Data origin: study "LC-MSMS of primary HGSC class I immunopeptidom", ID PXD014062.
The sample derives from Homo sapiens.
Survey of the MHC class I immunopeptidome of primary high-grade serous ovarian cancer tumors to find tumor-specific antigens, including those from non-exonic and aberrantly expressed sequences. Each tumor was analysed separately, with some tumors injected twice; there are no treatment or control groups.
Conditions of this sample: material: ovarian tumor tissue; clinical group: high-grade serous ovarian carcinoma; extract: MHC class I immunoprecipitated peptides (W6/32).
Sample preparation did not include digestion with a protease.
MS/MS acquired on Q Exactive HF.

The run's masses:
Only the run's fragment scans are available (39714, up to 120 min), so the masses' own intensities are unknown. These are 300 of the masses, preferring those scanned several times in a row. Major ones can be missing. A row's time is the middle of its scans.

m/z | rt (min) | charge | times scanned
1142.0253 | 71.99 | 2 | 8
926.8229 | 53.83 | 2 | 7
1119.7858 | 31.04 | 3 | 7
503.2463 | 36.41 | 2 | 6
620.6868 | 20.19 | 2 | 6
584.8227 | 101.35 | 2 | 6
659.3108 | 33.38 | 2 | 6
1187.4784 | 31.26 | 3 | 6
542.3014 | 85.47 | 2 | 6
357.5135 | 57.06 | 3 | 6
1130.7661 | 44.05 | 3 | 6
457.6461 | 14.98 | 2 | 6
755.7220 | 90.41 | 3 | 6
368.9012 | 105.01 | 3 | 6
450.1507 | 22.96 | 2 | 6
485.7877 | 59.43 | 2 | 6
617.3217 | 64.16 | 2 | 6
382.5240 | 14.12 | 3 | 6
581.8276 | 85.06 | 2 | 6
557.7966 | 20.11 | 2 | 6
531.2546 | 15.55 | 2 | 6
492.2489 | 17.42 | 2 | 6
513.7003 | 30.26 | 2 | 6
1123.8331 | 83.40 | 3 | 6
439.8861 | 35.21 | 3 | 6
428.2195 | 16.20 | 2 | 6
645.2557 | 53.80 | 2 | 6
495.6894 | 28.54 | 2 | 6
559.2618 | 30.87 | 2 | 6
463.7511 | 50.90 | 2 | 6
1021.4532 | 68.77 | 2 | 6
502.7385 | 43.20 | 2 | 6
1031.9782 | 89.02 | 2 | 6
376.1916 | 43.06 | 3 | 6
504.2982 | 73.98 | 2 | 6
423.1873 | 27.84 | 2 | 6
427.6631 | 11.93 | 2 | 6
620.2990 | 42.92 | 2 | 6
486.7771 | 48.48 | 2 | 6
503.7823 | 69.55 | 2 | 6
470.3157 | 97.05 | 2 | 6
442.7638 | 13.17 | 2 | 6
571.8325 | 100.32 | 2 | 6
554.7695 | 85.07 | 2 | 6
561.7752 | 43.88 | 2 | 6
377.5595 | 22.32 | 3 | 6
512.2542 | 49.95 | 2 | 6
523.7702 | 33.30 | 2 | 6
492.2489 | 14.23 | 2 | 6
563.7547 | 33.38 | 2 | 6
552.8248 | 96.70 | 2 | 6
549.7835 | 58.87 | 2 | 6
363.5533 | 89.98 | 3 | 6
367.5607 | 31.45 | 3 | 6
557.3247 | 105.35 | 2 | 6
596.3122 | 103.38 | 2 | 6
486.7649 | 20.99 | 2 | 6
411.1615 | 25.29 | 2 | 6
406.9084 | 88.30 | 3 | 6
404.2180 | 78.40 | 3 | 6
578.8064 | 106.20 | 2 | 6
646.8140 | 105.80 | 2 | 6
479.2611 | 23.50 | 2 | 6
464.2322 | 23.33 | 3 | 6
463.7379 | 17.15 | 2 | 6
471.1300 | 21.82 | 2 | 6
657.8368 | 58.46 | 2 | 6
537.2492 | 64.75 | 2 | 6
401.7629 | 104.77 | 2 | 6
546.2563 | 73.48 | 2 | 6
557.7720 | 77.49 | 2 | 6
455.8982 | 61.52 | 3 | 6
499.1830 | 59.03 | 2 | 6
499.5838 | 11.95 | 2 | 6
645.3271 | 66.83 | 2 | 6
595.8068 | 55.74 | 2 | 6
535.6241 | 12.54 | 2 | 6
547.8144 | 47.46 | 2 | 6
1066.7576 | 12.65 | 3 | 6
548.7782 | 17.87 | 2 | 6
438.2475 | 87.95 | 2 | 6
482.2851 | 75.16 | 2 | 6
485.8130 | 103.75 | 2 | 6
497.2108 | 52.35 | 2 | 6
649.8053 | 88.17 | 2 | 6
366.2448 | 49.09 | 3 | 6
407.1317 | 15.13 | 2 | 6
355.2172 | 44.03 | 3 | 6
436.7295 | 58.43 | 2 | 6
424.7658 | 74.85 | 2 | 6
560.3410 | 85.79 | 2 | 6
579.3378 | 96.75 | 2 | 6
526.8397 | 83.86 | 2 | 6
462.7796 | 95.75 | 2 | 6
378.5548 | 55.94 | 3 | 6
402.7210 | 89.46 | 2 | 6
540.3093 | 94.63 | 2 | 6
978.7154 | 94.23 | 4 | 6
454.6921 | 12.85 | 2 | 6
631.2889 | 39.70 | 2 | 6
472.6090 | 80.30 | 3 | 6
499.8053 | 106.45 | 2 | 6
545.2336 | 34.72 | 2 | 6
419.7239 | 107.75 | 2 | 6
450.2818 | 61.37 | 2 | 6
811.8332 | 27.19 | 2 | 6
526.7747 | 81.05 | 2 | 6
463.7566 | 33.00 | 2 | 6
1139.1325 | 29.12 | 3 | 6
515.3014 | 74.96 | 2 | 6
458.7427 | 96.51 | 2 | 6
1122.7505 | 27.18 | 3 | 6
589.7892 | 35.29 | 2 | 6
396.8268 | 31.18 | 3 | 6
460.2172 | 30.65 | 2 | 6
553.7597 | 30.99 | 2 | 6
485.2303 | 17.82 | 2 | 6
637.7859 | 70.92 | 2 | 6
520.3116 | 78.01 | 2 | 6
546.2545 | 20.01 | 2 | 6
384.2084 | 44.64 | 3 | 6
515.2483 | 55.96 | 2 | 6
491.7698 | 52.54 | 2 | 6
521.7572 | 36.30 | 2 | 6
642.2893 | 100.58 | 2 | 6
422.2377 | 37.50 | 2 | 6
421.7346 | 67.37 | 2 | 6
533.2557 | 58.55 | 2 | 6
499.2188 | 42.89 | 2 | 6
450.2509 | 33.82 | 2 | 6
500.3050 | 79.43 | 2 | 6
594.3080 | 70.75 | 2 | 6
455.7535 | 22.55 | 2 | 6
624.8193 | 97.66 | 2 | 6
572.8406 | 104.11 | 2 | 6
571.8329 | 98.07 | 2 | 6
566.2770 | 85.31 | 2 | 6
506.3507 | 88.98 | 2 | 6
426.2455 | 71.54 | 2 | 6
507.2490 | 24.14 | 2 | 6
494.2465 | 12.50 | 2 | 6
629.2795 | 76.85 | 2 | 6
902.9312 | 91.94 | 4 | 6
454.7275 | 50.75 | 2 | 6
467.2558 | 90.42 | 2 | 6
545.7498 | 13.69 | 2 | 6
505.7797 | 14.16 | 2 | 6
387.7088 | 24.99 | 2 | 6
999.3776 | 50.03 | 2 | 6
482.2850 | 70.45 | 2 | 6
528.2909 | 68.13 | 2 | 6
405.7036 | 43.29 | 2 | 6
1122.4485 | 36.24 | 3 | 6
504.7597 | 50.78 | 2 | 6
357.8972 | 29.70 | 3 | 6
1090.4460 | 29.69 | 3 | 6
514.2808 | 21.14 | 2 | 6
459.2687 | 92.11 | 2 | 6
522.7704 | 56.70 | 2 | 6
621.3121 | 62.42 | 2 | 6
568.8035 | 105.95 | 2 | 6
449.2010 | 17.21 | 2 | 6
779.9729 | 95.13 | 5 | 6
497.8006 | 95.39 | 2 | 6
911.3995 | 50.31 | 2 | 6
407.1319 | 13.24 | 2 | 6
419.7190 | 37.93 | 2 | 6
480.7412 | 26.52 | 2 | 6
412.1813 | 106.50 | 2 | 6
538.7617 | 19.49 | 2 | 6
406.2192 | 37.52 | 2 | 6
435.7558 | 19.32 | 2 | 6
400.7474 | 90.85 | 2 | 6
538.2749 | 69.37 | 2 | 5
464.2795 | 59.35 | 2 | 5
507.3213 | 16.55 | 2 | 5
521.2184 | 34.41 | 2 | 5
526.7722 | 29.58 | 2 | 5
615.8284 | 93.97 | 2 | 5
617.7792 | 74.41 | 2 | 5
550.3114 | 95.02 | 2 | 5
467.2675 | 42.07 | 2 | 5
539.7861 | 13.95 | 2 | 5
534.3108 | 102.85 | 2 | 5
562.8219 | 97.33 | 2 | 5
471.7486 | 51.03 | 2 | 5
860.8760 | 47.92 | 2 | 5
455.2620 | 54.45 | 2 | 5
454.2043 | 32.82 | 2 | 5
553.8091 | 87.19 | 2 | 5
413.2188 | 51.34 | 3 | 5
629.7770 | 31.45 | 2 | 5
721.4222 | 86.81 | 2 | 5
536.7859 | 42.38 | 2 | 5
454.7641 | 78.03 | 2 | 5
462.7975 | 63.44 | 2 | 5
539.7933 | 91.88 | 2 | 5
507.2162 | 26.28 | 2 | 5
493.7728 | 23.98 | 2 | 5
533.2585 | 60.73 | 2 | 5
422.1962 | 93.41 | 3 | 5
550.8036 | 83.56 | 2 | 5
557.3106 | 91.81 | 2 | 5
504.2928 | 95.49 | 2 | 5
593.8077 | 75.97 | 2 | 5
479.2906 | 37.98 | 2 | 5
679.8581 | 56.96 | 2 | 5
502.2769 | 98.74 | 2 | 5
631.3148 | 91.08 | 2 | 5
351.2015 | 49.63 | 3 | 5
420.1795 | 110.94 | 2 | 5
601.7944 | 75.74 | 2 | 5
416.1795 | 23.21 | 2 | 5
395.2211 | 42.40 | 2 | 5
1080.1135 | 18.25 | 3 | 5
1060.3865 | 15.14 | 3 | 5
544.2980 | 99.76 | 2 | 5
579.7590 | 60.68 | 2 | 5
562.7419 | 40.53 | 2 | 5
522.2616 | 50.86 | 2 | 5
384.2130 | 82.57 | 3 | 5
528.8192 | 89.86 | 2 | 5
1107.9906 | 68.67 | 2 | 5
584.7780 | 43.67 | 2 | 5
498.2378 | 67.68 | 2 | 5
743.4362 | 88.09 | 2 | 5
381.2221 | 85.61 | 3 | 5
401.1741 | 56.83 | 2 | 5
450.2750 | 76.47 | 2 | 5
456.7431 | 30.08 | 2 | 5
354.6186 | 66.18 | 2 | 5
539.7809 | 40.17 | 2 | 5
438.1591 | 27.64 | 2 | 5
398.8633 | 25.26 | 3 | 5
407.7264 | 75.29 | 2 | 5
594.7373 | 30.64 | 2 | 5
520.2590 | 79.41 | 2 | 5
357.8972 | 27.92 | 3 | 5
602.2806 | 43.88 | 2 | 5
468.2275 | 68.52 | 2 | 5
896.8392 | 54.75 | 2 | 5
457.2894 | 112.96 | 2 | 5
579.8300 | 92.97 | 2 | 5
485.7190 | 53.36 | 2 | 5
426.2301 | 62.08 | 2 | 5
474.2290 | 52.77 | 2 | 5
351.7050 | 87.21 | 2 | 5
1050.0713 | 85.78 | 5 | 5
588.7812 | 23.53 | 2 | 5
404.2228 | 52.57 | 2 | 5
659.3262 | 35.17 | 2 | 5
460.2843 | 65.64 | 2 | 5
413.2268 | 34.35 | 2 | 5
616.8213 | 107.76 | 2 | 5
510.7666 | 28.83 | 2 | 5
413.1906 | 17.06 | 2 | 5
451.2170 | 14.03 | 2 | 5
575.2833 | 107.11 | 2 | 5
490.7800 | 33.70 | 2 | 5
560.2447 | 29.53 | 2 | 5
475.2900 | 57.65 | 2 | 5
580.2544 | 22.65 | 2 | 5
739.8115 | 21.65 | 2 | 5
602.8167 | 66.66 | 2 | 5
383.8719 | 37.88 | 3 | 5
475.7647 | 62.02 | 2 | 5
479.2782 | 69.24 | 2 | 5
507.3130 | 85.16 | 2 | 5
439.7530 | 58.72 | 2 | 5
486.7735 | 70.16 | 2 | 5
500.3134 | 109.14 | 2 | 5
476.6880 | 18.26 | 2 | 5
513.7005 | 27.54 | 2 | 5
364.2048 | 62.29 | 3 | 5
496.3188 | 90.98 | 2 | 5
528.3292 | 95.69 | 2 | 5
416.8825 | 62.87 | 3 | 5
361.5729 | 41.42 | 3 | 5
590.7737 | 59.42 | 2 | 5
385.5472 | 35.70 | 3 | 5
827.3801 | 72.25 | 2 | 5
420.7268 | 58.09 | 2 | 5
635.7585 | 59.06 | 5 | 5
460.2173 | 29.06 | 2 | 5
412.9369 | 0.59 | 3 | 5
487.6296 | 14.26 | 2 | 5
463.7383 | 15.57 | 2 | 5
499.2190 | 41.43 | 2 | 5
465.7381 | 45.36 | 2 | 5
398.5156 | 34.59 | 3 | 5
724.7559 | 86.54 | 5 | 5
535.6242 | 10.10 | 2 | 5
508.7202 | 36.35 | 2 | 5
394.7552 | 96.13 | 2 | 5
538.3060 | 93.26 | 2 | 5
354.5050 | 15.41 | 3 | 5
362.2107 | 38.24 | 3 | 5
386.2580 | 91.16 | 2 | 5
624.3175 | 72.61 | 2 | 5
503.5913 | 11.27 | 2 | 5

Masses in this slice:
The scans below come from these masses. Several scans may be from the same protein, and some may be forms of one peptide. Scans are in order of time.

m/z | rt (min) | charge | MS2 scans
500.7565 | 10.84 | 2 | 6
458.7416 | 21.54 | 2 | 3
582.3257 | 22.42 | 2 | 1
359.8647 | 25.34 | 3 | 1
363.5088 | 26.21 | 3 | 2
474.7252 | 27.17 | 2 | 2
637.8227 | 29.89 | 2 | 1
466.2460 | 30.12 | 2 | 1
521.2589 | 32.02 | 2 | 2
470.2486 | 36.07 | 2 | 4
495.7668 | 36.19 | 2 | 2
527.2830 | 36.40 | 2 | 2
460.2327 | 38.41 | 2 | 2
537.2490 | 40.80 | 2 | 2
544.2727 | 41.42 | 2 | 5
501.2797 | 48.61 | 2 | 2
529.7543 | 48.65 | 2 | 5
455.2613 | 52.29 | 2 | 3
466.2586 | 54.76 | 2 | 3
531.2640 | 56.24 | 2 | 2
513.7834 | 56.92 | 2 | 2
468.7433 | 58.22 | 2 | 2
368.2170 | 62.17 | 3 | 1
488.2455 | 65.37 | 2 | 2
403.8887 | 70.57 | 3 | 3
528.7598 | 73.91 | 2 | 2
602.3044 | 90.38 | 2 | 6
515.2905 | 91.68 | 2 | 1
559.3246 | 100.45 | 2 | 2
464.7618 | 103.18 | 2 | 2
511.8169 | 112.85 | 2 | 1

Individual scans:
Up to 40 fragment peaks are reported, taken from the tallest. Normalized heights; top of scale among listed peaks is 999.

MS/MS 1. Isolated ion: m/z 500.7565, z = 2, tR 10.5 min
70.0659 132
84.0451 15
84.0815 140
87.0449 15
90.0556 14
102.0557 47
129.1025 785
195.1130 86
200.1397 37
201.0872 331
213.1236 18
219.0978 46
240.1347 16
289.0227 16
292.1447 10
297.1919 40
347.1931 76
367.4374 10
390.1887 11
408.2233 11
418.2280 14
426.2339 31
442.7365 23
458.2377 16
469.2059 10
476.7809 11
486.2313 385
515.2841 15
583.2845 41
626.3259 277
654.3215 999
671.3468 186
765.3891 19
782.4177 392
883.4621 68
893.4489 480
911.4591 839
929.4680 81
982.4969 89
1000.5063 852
Candidate: REAEPAKEA
Est. probability: 99%
Other candidates: none
From: Nischarin (NISCH, Q9Y2I1)
Fragment ions:
imm P	70.0659
imm E-H2O	84.0451
imm K-NH3	84.0815
y1	90.0556
imm E	102.0557
AK internal	200.1397
y2-H2O	201.0872
y2	219.0978
b5²⁺	292.1447
PAK internal	297.1919
y3	347.1931
y4	418.2280
EPAK internal	426.2339
a4	458.2377
b4-NH3	469.2059
b4	486.2313
y5	515.2841
b5	583.2845
a6	626.3259
b6	654.3215
b7-NH3	765.3891
b7	782.4177
a8	883.4621
b8-H2O	893.4489
b8	911.4591
precursor	1000.5063

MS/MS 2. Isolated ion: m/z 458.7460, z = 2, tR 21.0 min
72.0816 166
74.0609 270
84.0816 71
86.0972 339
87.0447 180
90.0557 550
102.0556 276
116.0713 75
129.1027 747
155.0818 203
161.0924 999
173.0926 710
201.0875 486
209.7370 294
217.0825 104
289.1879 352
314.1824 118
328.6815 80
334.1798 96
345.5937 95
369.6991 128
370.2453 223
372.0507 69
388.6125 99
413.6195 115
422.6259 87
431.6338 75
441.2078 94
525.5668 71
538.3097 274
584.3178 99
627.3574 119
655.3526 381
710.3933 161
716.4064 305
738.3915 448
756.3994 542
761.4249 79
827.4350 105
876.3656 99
Candidate: AELRNATAA
Est. probability: 99%
Other candidates: none
From: Runt-related transcription factor 1 (RUNX1, Q01196)
Fragment ions:
imm T	74.0609
imm L/I	86.0972
y1	90.0557
imm E	102.0556
y2	161.0924
a2	173.0926
b2	201.0875
b7-H2O²⁺	369.6991
b5	584.3178
a6	627.3574
b6	655.3526
y7	716.4064
b7-H2O	738.3915
b7	756.3994
b8	827.4350

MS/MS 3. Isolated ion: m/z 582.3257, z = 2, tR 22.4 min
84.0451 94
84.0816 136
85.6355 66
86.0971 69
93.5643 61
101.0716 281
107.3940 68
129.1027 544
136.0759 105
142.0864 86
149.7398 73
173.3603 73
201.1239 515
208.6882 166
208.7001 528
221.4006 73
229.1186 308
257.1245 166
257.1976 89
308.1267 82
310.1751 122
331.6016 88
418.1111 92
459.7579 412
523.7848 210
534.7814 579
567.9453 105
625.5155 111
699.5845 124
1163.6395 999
Candidate: unassigned

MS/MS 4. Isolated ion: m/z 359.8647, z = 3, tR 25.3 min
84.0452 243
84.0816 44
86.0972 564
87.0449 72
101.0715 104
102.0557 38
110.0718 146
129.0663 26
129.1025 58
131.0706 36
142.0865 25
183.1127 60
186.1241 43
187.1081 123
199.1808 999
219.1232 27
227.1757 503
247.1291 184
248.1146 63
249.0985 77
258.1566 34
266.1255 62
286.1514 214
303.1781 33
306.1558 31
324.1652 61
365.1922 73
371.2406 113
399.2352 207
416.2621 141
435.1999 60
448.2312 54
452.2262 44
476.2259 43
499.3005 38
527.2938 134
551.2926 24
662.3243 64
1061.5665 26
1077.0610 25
Candidate: REIQVQHPA
Est. probability: 99%
Other candidates: none
From: T-complex protein 1 subunit gamma (CCT3, P49368)
Fragment ions:
imm E-H2O	84.0452
imm L/I	86.0972
imm Q	101.0715
imm E	102.0557
imm H	110.0718
y2	187.1081
a2	258.1566
b2	286.1514
y3-H2O	306.1558
y3	324.1652
VQH internal	365.1922
a3	371.2406
b3	399.2352
y4-NH3	435.1999
y4	452.2262
a4	499.3005
b4	527.2938
y5	551.2926
y6-NH3	662.3243

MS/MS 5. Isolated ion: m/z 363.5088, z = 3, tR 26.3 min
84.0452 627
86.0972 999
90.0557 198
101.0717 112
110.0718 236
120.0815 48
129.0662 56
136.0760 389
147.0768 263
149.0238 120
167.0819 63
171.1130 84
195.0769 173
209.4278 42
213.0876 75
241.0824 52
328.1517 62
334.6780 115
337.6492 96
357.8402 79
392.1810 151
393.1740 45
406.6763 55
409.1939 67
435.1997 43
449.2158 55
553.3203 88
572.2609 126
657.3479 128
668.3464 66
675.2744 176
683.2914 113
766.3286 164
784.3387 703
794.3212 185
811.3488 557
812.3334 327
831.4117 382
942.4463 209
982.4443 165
Candidate: QEYDRHLGA
Est. probability: 99%
Other candidates: none
From: Pre-mRNA-processing factor 17 (CDC40, O60508)
Fragment ions:
imm E-H2O	84.0452
imm L/I	86.0972
y1	90.0557
a1	101.0717
imm H	110.0718
y2-H2O	129.0662
imm Y	136.0760
y2	147.0768
LG internal	171.1130
b2-NH3	241.0824
y6²⁺	334.6780
b5-H2O²⁺	337.6492
a3	393.1740
DRH internal	409.1939
YDR internal	435.1997
y5	553.3203
YDRH internal	572.2609
y6	668.3464
b5-NH3	675.2744
b6-H2O	811.3488
b6-NH3	812.3334
y7	831.4117
b7	942.4463
b8-NH3	982.4443

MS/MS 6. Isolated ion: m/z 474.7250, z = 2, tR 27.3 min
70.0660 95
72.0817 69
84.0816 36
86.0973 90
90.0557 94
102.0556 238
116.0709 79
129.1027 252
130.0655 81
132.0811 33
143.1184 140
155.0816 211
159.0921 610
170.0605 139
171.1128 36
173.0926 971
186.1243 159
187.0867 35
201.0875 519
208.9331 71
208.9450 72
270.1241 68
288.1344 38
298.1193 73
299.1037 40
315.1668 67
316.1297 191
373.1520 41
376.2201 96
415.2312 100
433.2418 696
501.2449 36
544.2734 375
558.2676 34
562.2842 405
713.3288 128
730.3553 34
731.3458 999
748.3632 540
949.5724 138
Candidate: AEWEGKGTA
Est. probability: 99%
Other candidates: none
From: WD repeat-containing protein 26 (WDR26, Q9H7D7)
Fragment ions:
imm K-NH3	84.0816
y1	90.0557
imm E	102.0556
imm W	159.0921
a2	173.0926
GK internal	186.1243
b2	201.0875
EW-CO internal	288.1344
EW-H2O internal	298.1193
EGK internal	315.1668
EW internal	316.1297
WEG internal	373.1520
y4	376.2201
y5-H2O	415.2312
y5	433.2418
WEGK internal	501.2449
y6-H2O	544.2734
y6	562.2842
y7-H2O	730.3553
y7	748.3632

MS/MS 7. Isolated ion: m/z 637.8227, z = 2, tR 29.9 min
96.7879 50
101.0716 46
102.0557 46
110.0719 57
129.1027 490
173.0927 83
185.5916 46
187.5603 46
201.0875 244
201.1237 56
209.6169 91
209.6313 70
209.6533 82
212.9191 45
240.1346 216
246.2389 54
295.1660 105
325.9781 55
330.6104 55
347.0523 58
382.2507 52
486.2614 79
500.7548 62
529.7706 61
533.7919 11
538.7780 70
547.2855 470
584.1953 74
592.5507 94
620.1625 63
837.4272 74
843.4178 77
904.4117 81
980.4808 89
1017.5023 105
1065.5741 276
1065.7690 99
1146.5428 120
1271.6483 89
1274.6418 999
Candidate: KEIDKNDHLY
Est. probability: 99%
Other candidates: none
From: Melanoma-associated antigen D2 (MAGED2, Q9UNF1)
Fragment ions:
imm E	102.0557
imm H	110.0719
b2-H2O	240.1346
y2	295.1660
b4	486.2614
b9-NH3²⁺	538.7780
b9²⁺	547.2855
b7	843.4178
y7	904.4117
b8	980.4808
y8	1017.5023
y9	1146.5428
precursor	1274.6418

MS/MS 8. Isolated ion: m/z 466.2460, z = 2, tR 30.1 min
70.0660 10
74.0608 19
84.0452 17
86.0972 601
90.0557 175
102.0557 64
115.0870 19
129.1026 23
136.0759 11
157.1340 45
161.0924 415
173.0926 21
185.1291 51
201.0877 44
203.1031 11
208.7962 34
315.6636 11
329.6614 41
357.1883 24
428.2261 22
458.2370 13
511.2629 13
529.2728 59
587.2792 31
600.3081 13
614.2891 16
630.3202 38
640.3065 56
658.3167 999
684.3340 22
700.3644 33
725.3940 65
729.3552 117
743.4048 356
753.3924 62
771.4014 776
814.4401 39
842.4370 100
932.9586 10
Candidate: AERATELAA
Est. probability: 99%
Other candidates: none
From: CXXC-type zinc finger protein 5 (CXXC5, Q7LFL8)
Fragment ions:
imm T	74.0608
imm E-H2O	84.0452
imm L/I	86.0972
y1	90.0557
imm E	102.0557
LA-CO internal	157.1340
y2	161.0924
a2	173.0926
LA internal	185.1291
b2	201.0877
b6²⁺	329.6614
b3	357.1883
b4	428.2261
ERAT internal	458.2370
b5-H2O	511.2629
b5	529.2728
a6	630.3202
b6-H2O	640.3065
b6	658.3167
a7	743.4048
b7-H2O	753.3924
b7	771.4014
a8	814.4401
b8	842.4370

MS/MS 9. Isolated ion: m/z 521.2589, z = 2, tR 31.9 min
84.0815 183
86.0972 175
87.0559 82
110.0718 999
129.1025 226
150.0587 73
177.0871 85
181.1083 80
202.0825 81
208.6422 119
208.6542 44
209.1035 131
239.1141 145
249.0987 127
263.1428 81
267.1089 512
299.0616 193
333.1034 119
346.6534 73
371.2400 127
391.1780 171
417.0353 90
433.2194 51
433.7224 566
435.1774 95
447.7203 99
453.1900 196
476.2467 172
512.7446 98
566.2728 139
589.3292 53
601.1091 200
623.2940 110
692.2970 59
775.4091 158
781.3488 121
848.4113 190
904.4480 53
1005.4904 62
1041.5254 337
Candidate: HEWIGKNSA
Est. probability: 99%
Other candidates: none
From: E3 ubiquitin-protein ligase Midline-1 (MID1, O15344)
Fragment ions:
imm K-NH3	84.0815
imm L/I	86.0972
imm N	87.0559
imm H	110.0718
y2	177.0871
NS internal	202.0825
a2	239.1141
b2-H2O	249.0987
b2	267.1089
b7²⁺	433.2194
b3-H2O	435.1774
b3	453.1900
y5	476.2467
precursor-NH3²⁺	512.7446
b4	566.2728
y6	589.3292
b5	623.2940
y7	775.4091
b7-NH3	848.4113
y8	904.4480

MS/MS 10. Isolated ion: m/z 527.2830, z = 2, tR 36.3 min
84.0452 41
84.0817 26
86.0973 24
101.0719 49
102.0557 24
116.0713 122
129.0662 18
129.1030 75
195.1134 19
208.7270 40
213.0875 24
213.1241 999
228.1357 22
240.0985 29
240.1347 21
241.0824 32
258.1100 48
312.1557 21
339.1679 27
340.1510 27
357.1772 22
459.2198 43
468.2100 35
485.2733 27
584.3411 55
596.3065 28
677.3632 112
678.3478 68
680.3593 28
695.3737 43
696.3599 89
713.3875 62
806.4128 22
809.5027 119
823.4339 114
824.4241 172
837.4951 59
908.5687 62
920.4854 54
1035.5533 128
Candidate: QEVEKVQPP
Est. probability: 99%
Other candidates: none
From: NudC domain-containing protein 3 (NUDCD3, Q8IVD9)
Fragment ions:
imm E-H2O	84.0452
imm K-NH3	84.0817
a1	101.0719
imm E	102.0557
y1	116.0713
y2-H2O	195.1134
y2	213.1241
VQ internal	228.1357
b2-H2O	240.0985
b2-NH3	241.0824
b2	258.1100
b3-H2O	339.1679
b3-NH3	340.1510
b3	357.1772
b4-H2O	468.2100
EKVQ internal	485.2733
b5-H2O	596.3065
y6-NH3	680.3593
b6-H2O	695.3737
b6-NH3	696.3599
b6	713.3875
b7-H2O	823.4339
b7-NH3	824.4241
b8-H2O	920.4854

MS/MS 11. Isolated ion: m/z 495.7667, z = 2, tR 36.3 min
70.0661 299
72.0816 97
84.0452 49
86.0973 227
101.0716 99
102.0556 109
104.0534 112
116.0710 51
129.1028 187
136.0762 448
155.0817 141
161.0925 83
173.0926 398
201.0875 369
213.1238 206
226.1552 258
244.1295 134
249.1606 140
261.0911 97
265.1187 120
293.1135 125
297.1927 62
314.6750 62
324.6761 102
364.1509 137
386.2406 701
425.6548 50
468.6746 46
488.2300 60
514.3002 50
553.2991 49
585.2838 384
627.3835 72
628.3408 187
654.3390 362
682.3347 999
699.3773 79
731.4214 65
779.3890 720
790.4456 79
Candidate: AEYLQPKAA
Est. probability: 99%
Other candidates: none
From: Transforming growth factor beta receptor type 3 (TGFBR3, Q03167)
Fragment ions:
imm P	70.0661
imm E-H2O	84.0452
imm L/I	86.0973
imm Q	101.0716
imm E	102.0556
imm Y	136.0762
y2	161.0925
a2	173.0926
b2	201.0875
PKA internal	297.1927
b3	364.1509
y4	386.2406
y5	514.3002
y6	627.3835
y7	790.4456

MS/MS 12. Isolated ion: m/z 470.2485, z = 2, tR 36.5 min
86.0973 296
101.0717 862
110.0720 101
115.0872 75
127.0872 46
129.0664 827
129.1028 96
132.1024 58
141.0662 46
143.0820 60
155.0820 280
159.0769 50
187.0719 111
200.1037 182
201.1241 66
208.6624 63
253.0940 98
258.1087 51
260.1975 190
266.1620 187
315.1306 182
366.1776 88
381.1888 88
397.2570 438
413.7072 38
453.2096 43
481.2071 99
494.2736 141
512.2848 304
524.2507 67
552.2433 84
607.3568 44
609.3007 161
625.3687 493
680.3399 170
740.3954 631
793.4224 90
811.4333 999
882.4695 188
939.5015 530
Candidate: GAADIDHKL
Est. probability: 99%
Other candidates: none
From: Splicing factor 3B subunit 1 (SF3B1, O75533)
Fragment ions:
imm L/I	86.0973
a2	101.0717
imm H	110.0720
AA-CO internal	115.0872
b2	129.0664
y1	132.1024
AA internal	143.0820
AD-CO internal	159.0769
AD internal	187.0719
b3	200.1037
DH internal	253.0940
AAD internal	258.1087
y2	260.1975
HK internal	266.1620
b4	315.1306
IDH internal	366.1776
DHK internal	381.1888
y3	397.2570
DIDH internal	481.2071
y4-H2O	494.2736
y4	512.2848
y5-H2O	607.3568
y5	625.3687
y6	740.3954
y7-H2O	793.4224
y7	811.4333
y8	882.4695

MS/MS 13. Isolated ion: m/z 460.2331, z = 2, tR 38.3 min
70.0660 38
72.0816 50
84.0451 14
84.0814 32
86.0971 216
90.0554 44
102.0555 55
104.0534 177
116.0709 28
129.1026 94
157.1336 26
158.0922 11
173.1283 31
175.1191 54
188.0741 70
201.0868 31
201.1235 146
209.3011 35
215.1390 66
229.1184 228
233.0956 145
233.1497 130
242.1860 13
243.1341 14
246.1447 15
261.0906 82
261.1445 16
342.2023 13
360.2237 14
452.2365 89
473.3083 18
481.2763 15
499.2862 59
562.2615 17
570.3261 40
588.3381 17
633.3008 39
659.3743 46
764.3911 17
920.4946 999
Candidate: MEADLKAAA
Est. probability: 99%
Other candidates: none
From: Melanoma-associated antigen D2 (MAGED2, Q9UNF1)
Fragment ions:
imm E-H2O	84.0451
imm K-NH3	84.0814
imm L/I	86.0971
y1	90.0554
imm E	102.0555
imm M	104.0534
a2	233.0956
b2	261.0906
y4	360.2237
y5	473.3083
y6-H2O	570.3261
y6	588.3381
y7	659.3743

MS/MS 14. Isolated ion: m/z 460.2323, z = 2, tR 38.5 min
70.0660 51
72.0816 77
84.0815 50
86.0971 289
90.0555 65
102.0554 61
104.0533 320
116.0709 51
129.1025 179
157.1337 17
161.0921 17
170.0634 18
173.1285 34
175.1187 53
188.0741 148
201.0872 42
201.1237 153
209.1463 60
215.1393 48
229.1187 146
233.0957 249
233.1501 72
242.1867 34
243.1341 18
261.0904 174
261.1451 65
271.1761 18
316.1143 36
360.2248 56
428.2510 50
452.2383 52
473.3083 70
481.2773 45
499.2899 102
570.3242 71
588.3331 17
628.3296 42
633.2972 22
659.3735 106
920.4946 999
The same precursor as scan 13 and at about the same time. Recurring here: that scan's b2, y1, y4, y5, y6 and y7.
Candidate: MEADLKAAA
Est. probability: 99%
Other candidates: none
From: Melanoma-associated antigen D2 (MAGED2, Q9UNF1)
Fragment ions:
imm K-NH3	84.0815
imm L/I	86.0971
y1	90.0555
imm E	102.0554
imm M	104.0533
y2	161.0921
a2	233.0957
b2	261.0904
KAA internal	271.1761
EAD internal	316.1143
y4	360.2248
ADLK internal	428.2510
y5	473.3083
y6-H2O	570.3242
y6	588.3331
y7	659.3735

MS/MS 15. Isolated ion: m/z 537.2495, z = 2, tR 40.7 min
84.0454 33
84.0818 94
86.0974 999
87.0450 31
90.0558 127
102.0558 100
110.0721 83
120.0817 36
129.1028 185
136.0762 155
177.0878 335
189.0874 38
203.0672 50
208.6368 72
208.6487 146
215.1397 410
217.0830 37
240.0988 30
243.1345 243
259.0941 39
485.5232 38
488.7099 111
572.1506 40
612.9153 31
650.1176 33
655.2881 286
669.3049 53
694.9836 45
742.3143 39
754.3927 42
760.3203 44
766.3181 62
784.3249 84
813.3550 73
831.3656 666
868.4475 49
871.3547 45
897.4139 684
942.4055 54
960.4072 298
Candidate: LEYRGYDSA
Est. probability: 98%
Other candidates: none
From: Glutamine--fructose-6-phosphate aminotransferase [isomerizing] 1 (GFPT1, Q06210) (or a close relative)
Fragment ions:
imm E-H2O	84.0454
imm L/I	86.0974
y1	90.0558
imm E	102.0558
imm Y	136.0762
y2	177.0878
DS internal	203.0672
a2	215.1397
b2	243.1345
y7-H2O	813.3550
y7	831.3656
b7	897.4139
y8-H2O	942.4055
y8	960.4072

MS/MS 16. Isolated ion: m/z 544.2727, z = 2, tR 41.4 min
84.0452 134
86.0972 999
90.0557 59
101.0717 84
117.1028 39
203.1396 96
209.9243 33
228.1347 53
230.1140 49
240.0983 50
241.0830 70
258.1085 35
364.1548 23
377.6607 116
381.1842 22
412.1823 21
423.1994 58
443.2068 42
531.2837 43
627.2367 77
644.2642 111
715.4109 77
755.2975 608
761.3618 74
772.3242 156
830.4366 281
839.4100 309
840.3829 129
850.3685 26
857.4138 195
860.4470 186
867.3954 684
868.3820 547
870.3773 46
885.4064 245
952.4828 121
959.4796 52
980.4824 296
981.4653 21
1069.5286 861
Candidate: QEDDRQLIA
Est. probability: 99%
Other candidates: none
From: Probable ATP-dependent RNA helicase DDX60 (DDX60, Q8IY21)
Fragment ions:
imm E-H2O	84.0452
imm L/I	86.0972
y1	90.0557
a1	101.0717
y2	203.1396
a2	230.1140
b2-H2O	240.0983
b2-NH3	241.0830
b2	258.1085
b6-H2O²⁺	377.6607
b7²⁺	443.2068
b5-NH3	627.2367
b5	644.2642
y6	715.4109
b6-NH3	755.2975
b6	772.3242
y7	830.4366
a7	857.4138
b7-H2O	867.3954
b7-NH3	868.3820
b7	885.4064
y8	959.4796
b8-H2O	980.4824
b8-NH3	981.4653

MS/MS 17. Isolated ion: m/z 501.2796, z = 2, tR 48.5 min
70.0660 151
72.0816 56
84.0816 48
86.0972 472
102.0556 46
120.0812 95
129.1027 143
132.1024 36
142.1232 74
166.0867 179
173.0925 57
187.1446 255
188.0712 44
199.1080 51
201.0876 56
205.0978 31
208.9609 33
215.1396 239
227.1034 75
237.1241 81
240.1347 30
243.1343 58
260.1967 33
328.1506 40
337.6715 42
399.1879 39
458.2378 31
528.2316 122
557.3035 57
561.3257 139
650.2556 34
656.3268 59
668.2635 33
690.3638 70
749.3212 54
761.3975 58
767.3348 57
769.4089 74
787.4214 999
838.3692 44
Candidate: ITPETAEKL
Est. probability: 99%
Other candidates: none
From: Cell division control protein 42 homolog (CDC42, P60953)
Fragment ions:
imm P	70.0660
imm K-NH3	84.0816
imm L/I	86.0972
imm E	102.0556
y1	132.1024
TA internal	173.0925
a2	187.1446
TP internal	199.1080
AE internal	201.0876
b2	215.1396
PE internal	227.1034
y2	260.1967
TPE internal	328.1506
PETA internal	399.1879
PETAE internal	528.2316
y5	561.3257
PETAEK internal	656.3268
y6	690.3638
y7-H2O	769.4089
y7	787.4214

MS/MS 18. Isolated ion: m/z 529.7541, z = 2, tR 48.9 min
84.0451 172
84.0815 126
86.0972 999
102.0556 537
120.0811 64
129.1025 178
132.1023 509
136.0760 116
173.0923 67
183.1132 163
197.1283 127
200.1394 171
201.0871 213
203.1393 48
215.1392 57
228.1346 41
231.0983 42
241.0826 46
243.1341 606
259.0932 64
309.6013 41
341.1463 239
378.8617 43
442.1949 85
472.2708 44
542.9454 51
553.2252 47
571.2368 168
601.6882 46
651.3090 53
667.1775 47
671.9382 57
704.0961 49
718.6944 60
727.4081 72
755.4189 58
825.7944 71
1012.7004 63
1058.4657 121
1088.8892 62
Candidate: TEDQPNLEI
Est. probability: 50%
Other candidates: none of these - 50%
From: A disintegrin and metalloproteinase with thrombospondin motifs 6 (ADAMTS6, Q9UKP5), if the peptide is right
Fragment ions:
imm E-H2O	84.0451
imm L/I	86.0972
imm E	102.0556
y1	132.1023
NL-CO internal	200.1394
NL internal	228.1346
b2	231.0983
y2-H2O	243.1341
DQP internal	341.1463
b5-H2O	553.2252
b5	571.2368

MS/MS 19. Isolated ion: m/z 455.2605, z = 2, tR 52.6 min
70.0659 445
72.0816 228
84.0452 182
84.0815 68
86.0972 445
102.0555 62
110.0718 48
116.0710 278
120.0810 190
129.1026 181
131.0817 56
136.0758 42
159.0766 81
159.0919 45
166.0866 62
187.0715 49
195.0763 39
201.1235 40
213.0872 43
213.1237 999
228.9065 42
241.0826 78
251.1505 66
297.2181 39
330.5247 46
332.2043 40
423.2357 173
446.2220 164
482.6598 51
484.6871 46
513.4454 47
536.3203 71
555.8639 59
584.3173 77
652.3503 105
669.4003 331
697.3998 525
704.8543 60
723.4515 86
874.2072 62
Candidate: GEAGRLLPP
Est. probability: 95%
Other candidates: none
From: Zinc finger HIT domain-containing protein 2 (ZNHIT2, Q9UHR6)
Fragment ions:
imm P	70.0659
imm E-H2O	84.0452
imm L/I	86.0972
imm E	102.0555
y1	116.0710
a2	159.0766
b2	187.0715
y2	213.1237
b6	584.3173
a7	669.4003
b7	697.3998
y7	723.4515

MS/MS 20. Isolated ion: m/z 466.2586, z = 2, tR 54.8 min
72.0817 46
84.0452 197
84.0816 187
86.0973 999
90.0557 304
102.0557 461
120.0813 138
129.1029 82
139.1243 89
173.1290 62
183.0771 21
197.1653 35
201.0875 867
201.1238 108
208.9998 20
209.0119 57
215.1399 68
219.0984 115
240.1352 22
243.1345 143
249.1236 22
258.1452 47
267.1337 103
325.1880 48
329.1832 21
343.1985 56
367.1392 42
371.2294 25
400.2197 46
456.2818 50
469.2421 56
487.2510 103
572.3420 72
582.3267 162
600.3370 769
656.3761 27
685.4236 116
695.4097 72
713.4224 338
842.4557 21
Candidate: KEAASLLEA
Est. probability: 99%
Other candidates: none
From: Menin (MEN1, O00255)
Fragment ions:
imm E-H2O	84.0452
imm K-NH3	84.0816
imm L/I	86.0973
y1	90.0557
imm E	102.0557
SL-CO internal	173.1290
y2-H2O	201.0875
SL internal	201.1238
LE-CO internal	215.1399
y2	219.0984
b2-H2O	240.1352
LE internal	243.1345
b2	258.1452
b3	329.1832
AASL internal	343.1985
b4	400.2197
b5-H2O	469.2421
b5	487.2510
a6	572.3420
b6-H2O	582.3267
b6	600.3370
a7	685.4236
b7-H2O	695.4097
b7	713.4224
b8	842.4557

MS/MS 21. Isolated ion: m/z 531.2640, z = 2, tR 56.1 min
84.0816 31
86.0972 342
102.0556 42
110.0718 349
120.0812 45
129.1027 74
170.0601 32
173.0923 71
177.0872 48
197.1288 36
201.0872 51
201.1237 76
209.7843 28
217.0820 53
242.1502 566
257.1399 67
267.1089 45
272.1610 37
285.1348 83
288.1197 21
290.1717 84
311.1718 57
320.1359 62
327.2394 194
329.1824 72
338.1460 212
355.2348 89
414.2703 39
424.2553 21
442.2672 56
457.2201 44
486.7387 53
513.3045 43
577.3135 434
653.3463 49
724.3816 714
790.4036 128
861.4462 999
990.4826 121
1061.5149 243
Candidate: AEHFSMIRA
Est. probability: 99%
Other candidates: none
From: RNA-binding E3 ubiquitin-protein ligase MEX3C (MEX3C, Q5U5Q3) (or a close relative)
Fragment ions:
imm L/I	86.0972
imm E	102.0556
imm H	110.0718
imm F	120.0812
a2	173.0923
b2	201.0872
HF-CO internal	257.1399
EH internal	267.1089
HF internal	285.1348
b3-H2O	320.1359
b3	338.1460
b8²⁺	486.7387
y5	577.3135
y6	724.3816
y7	861.4462
y8	990.4826
precursor	1061.5149

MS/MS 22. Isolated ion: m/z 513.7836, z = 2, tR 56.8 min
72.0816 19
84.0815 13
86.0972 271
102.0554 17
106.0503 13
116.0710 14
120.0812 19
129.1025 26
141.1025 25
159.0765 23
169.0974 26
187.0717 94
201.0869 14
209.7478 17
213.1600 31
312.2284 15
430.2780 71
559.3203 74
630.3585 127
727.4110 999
Candidate: GEIPAELRAA
Est. probability: 99%
Other candidates: none
From: Elongation factor G, mitochondrial (GFM1, Q96RP9)
Fragment ions:
imm L/I	86.0972
imm E	102.0554
PA-CO internal	141.1025
a2	159.0765
PA internal	169.0974
b2	187.0717
AE internal	201.0869
y4	430.2780
y5	559.3203
y6	630.3585
y7	727.4110

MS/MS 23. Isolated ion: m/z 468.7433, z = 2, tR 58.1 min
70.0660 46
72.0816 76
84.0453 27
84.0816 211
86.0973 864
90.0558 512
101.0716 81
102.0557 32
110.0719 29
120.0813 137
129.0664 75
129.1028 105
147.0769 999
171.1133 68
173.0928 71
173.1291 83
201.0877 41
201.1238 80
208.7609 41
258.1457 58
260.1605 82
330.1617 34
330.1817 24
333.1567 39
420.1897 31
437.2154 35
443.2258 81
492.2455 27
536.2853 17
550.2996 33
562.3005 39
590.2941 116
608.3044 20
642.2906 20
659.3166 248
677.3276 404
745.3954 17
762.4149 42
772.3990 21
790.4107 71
Candidate: KENAFSLGA
Est. probability: 99%
Other candidates: none
From: Transcription elongation factor SPT6 (SUPT6H, Q7KZ85)
Fragment ions:
imm E-H2O	84.0453
imm K-NH3	84.0816
imm L/I	86.0973
y1	90.0558
imm E	102.0557
imm F	120.0813
y2-H2O	129.0664
y2	147.0769
LG internal	171.1133
SL-CO internal	173.1291
SL internal	201.1238
b2	258.1457
y3	260.1605
b6-H2O²⁺	330.1617
NAF internal	333.1567
NAFS internal	420.1897
b4	443.2258
a5	562.3005
b5	590.2941
b6-H2O	659.3166
b6	677.3276
a7	762.4149
b7-H2O	772.3990
b7	790.4107

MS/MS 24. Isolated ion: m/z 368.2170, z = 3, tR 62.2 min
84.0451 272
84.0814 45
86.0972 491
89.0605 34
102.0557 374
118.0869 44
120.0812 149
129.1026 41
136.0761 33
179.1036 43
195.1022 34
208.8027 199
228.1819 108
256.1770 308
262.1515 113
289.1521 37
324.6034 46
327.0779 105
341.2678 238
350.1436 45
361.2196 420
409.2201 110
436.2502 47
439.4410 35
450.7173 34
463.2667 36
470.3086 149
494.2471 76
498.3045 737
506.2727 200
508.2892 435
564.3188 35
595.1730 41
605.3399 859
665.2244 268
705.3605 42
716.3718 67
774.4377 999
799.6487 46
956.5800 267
Candidate: RVIEPFSRV
Est. probability: 99%
Other candidates: none
From: 26S proteasome non-ATPase regulatory subunit 11 (PSMD11, O00231)
Fragment ions:
imm E-H2O	84.0451
imm L/I	86.0972
imm E	102.0557
y1	118.0869
imm F	120.0812
a2	228.1819
b2	256.1770
a3	341.2678
y3	361.2196
a4	470.3086
b4	498.3045
y4	508.2892
y5	605.3399
y6-H2O	716.3718

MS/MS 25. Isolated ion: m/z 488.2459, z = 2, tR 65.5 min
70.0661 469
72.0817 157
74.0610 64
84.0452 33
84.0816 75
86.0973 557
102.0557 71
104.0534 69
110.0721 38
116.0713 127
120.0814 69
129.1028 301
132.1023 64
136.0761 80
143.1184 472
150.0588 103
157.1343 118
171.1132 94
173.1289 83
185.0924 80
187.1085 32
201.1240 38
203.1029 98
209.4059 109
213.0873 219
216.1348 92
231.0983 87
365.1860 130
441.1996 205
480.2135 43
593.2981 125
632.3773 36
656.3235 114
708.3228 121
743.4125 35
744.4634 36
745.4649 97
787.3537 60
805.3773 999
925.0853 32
Candidate: GLPDIDSKM
Est. probability: 99%
Other candidates: none
From: Protein unc-93 homolog B1 (UNC93B1, Q9H1C4)
Fragment ions:
imm P	70.0661
imm K-NH3	84.0816
imm L/I	86.0973
imm M	104.0534
a2	143.1184
y1	150.0588
b2	171.1132
PD-CO internal	185.0924
PD internal	213.0873
SK internal	216.1348
y3	365.1860
PDID internal	441.1996
y4	480.2135
y5	593.2981
PDIDSK internal	656.3235
y6	708.3228
y7	805.3773

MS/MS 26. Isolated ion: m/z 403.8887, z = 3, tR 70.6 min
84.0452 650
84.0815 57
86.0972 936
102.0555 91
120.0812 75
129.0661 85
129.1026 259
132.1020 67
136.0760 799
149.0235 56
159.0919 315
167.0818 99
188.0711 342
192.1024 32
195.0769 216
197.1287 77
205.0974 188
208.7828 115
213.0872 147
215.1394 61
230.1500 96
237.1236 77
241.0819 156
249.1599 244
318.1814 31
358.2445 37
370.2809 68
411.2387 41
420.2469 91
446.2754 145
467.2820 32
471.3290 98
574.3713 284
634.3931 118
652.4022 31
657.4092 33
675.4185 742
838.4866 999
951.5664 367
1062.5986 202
Candidate: EELYTKKLW
Est. probability: 99%
Other candidates: none
From: 26S proteasome non-ATPase regulatory subunit 13 (PSMD13, Q9UNM6)
Fragment ions:
imm E-H2O	84.0452
imm K-NH3	84.0815
imm L/I	86.0972
a1	102.0555
imm Y	136.0760
imm W	159.0919
y1	205.0974
TK internal	230.1500
b2-H2O	241.0819
y2	318.1814
TKK internal	358.2445
KKL internal	370.2809
y3	446.2754
y7-H2O²⁺	467.2820
TKKL internal	471.3290
y4	574.3713
y5-H2O	657.4092
y5	675.4185
y6	838.4866
y7	951.5664
y8-H2O	1062.5986

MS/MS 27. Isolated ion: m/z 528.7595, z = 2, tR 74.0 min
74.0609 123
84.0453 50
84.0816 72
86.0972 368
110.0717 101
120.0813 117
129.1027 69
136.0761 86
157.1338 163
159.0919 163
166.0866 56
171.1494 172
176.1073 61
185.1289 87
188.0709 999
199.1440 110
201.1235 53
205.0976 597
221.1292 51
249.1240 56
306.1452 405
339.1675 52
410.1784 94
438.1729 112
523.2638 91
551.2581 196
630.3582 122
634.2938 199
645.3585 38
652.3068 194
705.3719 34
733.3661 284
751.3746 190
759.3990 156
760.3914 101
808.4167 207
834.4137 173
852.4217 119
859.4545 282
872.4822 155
Candidate: GENHLTVTW
Est. probability: 99%
Other candidates: none
From: Transcription elongation factor SPT6 (SUPT6H, Q7KZ85)
Fragment ions:
imm T	74.0609
imm E-H2O	84.0453
imm L/I	86.0972
imm H	110.0717
imm W	159.0919
TV internal	201.1235
y1	205.0976
y2	306.1452
a4	410.1784
b4	438.1729
a5	523.2638
b5	551.2581
b6-H2O	634.2938
b6	652.3068
b7-H2O	733.3661
b7	751.3746
b8-H2O	834.4137
b8	852.4217

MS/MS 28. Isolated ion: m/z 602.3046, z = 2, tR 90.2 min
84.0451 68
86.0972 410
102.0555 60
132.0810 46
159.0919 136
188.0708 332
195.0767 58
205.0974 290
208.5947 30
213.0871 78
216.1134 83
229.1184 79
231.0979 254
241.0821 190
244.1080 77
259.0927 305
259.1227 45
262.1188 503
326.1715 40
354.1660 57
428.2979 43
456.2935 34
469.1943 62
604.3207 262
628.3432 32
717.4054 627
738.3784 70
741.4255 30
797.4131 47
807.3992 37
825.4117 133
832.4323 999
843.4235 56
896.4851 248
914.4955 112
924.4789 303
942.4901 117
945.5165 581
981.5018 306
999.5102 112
Candidate: EEIDLRSVGW
Est. probability: 99%
Other candidates: none
From: Protein unc-93 homolog B1 (UNC93B1, Q9H1C4)
Fragment ions:
imm E-H2O	84.0451
imm L/I	86.0972
a1	102.0555
imm W	159.0919
y1	205.0974
ID internal	229.1184
a2	231.0979
b2-H2O	241.0821
y2-H2O	244.1080
b2	259.0927
y2	262.1188
b3-H2O	354.1660
LRSV internal	456.2935
b4-H2O	469.1943
y5	604.3207
y6	717.4054
b6-H2O	738.3784
b7-H2O	825.4117
y7	832.4323
b7	843.4235
a8	914.4955
b8-H2O	924.4789
b8	942.4901
y8	945.5165
b9-H2O	981.5018
b9	999.5102

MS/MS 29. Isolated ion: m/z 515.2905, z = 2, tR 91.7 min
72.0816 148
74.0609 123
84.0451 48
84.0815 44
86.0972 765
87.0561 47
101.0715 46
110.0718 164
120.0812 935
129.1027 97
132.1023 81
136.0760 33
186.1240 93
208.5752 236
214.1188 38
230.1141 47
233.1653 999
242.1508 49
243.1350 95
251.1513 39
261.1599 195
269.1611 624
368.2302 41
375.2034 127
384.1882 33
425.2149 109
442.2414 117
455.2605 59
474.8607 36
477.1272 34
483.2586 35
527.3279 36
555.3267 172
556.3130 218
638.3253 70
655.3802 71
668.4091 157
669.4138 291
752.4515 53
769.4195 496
Candidate: FLNVTSVHL
Est. probability: 99%
Other candidates: none
From: Coagulation factor XIII A chain (F13A1, P00488)
Fragment ions:
imm V	72.0816
imm T	74.0609
imm L/I	86.0972
imm N	87.0561
imm H	110.0718
imm F	120.0812
y1	132.1023
NV-CO internal	186.1240
NV internal	214.1188
a2	233.1653
y2-H2O	251.1513
b2	261.1599
y2	269.1611
y3	368.2302
b3	375.2034
TSVH internal	425.2149
y4	455.2605
y5	556.3130
y6	655.3802
y7	769.4195

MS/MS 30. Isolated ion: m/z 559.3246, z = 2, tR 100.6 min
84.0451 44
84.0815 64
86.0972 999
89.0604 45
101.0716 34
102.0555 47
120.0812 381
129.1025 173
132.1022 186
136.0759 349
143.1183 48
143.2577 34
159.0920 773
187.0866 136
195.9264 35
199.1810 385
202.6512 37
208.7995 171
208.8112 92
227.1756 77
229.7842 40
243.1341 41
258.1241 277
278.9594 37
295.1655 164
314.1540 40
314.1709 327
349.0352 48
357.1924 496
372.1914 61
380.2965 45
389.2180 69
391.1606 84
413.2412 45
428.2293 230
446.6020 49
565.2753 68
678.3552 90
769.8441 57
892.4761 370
Candidate: not identified

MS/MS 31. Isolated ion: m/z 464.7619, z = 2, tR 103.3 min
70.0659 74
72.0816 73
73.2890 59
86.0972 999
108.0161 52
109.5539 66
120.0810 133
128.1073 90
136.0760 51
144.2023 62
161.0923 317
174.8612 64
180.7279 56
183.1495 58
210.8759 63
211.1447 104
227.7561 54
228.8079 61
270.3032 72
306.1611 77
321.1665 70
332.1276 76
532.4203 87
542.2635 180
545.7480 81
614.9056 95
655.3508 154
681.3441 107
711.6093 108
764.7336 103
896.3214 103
Candidate: MEALPLLAA
Est. probability: 98%
Other candidates: none
From: Peroxiredoxin-4 (PRDX4, Q13162)
Fragment ions:
imm P	70.0659
imm L/I	86.0972
y2	161.0923
LP-CO internal	183.1495
LP internal	211.1447
b3	332.1276
b5	542.2635
b6	655.3508

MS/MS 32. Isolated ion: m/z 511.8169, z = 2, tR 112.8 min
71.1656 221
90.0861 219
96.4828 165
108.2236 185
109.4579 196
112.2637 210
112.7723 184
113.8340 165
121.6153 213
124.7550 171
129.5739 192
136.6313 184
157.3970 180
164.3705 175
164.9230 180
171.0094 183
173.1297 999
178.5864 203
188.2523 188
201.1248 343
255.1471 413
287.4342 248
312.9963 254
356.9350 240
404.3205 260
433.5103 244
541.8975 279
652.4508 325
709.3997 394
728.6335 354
Candidate: no reliable match

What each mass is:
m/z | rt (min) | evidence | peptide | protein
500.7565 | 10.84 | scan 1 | REAEPAKEA | NISCH
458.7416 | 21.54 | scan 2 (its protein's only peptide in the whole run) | AELRNATAA | RUNX1 (rests on one peptide)
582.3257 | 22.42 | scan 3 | unknown | -
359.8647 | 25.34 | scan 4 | REIQVQHPA | CCT3
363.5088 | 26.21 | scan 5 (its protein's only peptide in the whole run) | QEYDRHLGA | CDC40 (rests on one peptide)
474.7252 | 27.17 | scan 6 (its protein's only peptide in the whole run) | AEWEGKGTA | WDR26 (rests on one peptide)
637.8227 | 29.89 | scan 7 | KEIDKNDHLY | MAGED2
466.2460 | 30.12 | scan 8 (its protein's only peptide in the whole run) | AERATELAA | CXXC5 (rests on one peptide)
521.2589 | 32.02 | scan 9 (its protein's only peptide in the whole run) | HEWIGKNSA | MID1 (rests on one peptide)
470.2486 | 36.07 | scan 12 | GAADIDHKL | SF3B1
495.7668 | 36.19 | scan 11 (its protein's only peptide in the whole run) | AEYLQPKAA | TGFBR3 (rests on one peptide)
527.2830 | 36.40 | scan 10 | QEVEKVQPP | NUDCD3
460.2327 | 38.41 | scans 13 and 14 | MEADLKAAA | MAGED2
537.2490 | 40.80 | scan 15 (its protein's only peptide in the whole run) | LEYRGYDSA | GFPT1 (or a close relative) (rests on one peptide)
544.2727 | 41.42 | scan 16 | QEDDRQLIA | DDX60
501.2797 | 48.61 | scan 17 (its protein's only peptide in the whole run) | ITPETAEKL | CDC42 (rests on one peptide)
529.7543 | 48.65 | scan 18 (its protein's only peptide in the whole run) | TEDQPNLEI (uncertain) | ADAMTS6, if the peptide is right (rests on one peptide)
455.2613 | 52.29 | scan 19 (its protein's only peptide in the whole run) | GEAGRLLPP | ZNHIT2 (rests on one peptide)
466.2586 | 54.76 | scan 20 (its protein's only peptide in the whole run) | KEAASLLEA | MEN1 (rests on one peptide)
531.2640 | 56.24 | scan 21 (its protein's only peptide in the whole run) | AEHFSMIRA | MEX3C (or a close relative) (rests on one peptide)
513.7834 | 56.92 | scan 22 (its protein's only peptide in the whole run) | GEIPAELRAA | GFM1 (rests on one peptide)
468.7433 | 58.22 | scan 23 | KENAFSLGA | SUPT6H
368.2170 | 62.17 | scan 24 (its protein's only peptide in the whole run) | RVIEPFSRV | PSMD11 (rests on one peptide)
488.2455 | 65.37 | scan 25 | GLPDIDSKM | UNC93B1
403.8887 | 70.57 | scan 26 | EELYTKKLW | PSMD13
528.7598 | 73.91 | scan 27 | GENHLTVTW | SUPT6H
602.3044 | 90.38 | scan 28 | EEIDLRSVGW | UNC93B1
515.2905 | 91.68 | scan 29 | FLNVTSVHL | F13A1
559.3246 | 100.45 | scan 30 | unknown | -
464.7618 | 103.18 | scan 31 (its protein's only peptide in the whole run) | MEALPLLAA | PRDX4 (rests on one peptide)
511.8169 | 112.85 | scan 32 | unknown | -

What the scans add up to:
- Scans 7, 13 and 14: 2 peptides of Melanoma-associated antigen D2 (MAGED2, Q9UNF1). These scans cover residues 337-346 and 479-487 of its 606 residues.
- Scans 23 and 27: 2 peptides of Transcription elongation factor SPT6 (SUPT6H, Q7KZ85). These scans cover residues 1363-1371 and 1388-1396 of its 1726 residues.
- Scans 25 and 28: 2 peptides of Protein unc-93 homolog B1 (UNC93B1, Q9H1C4). These scans cover residues 103-111 and 315-324 of its 597 residues.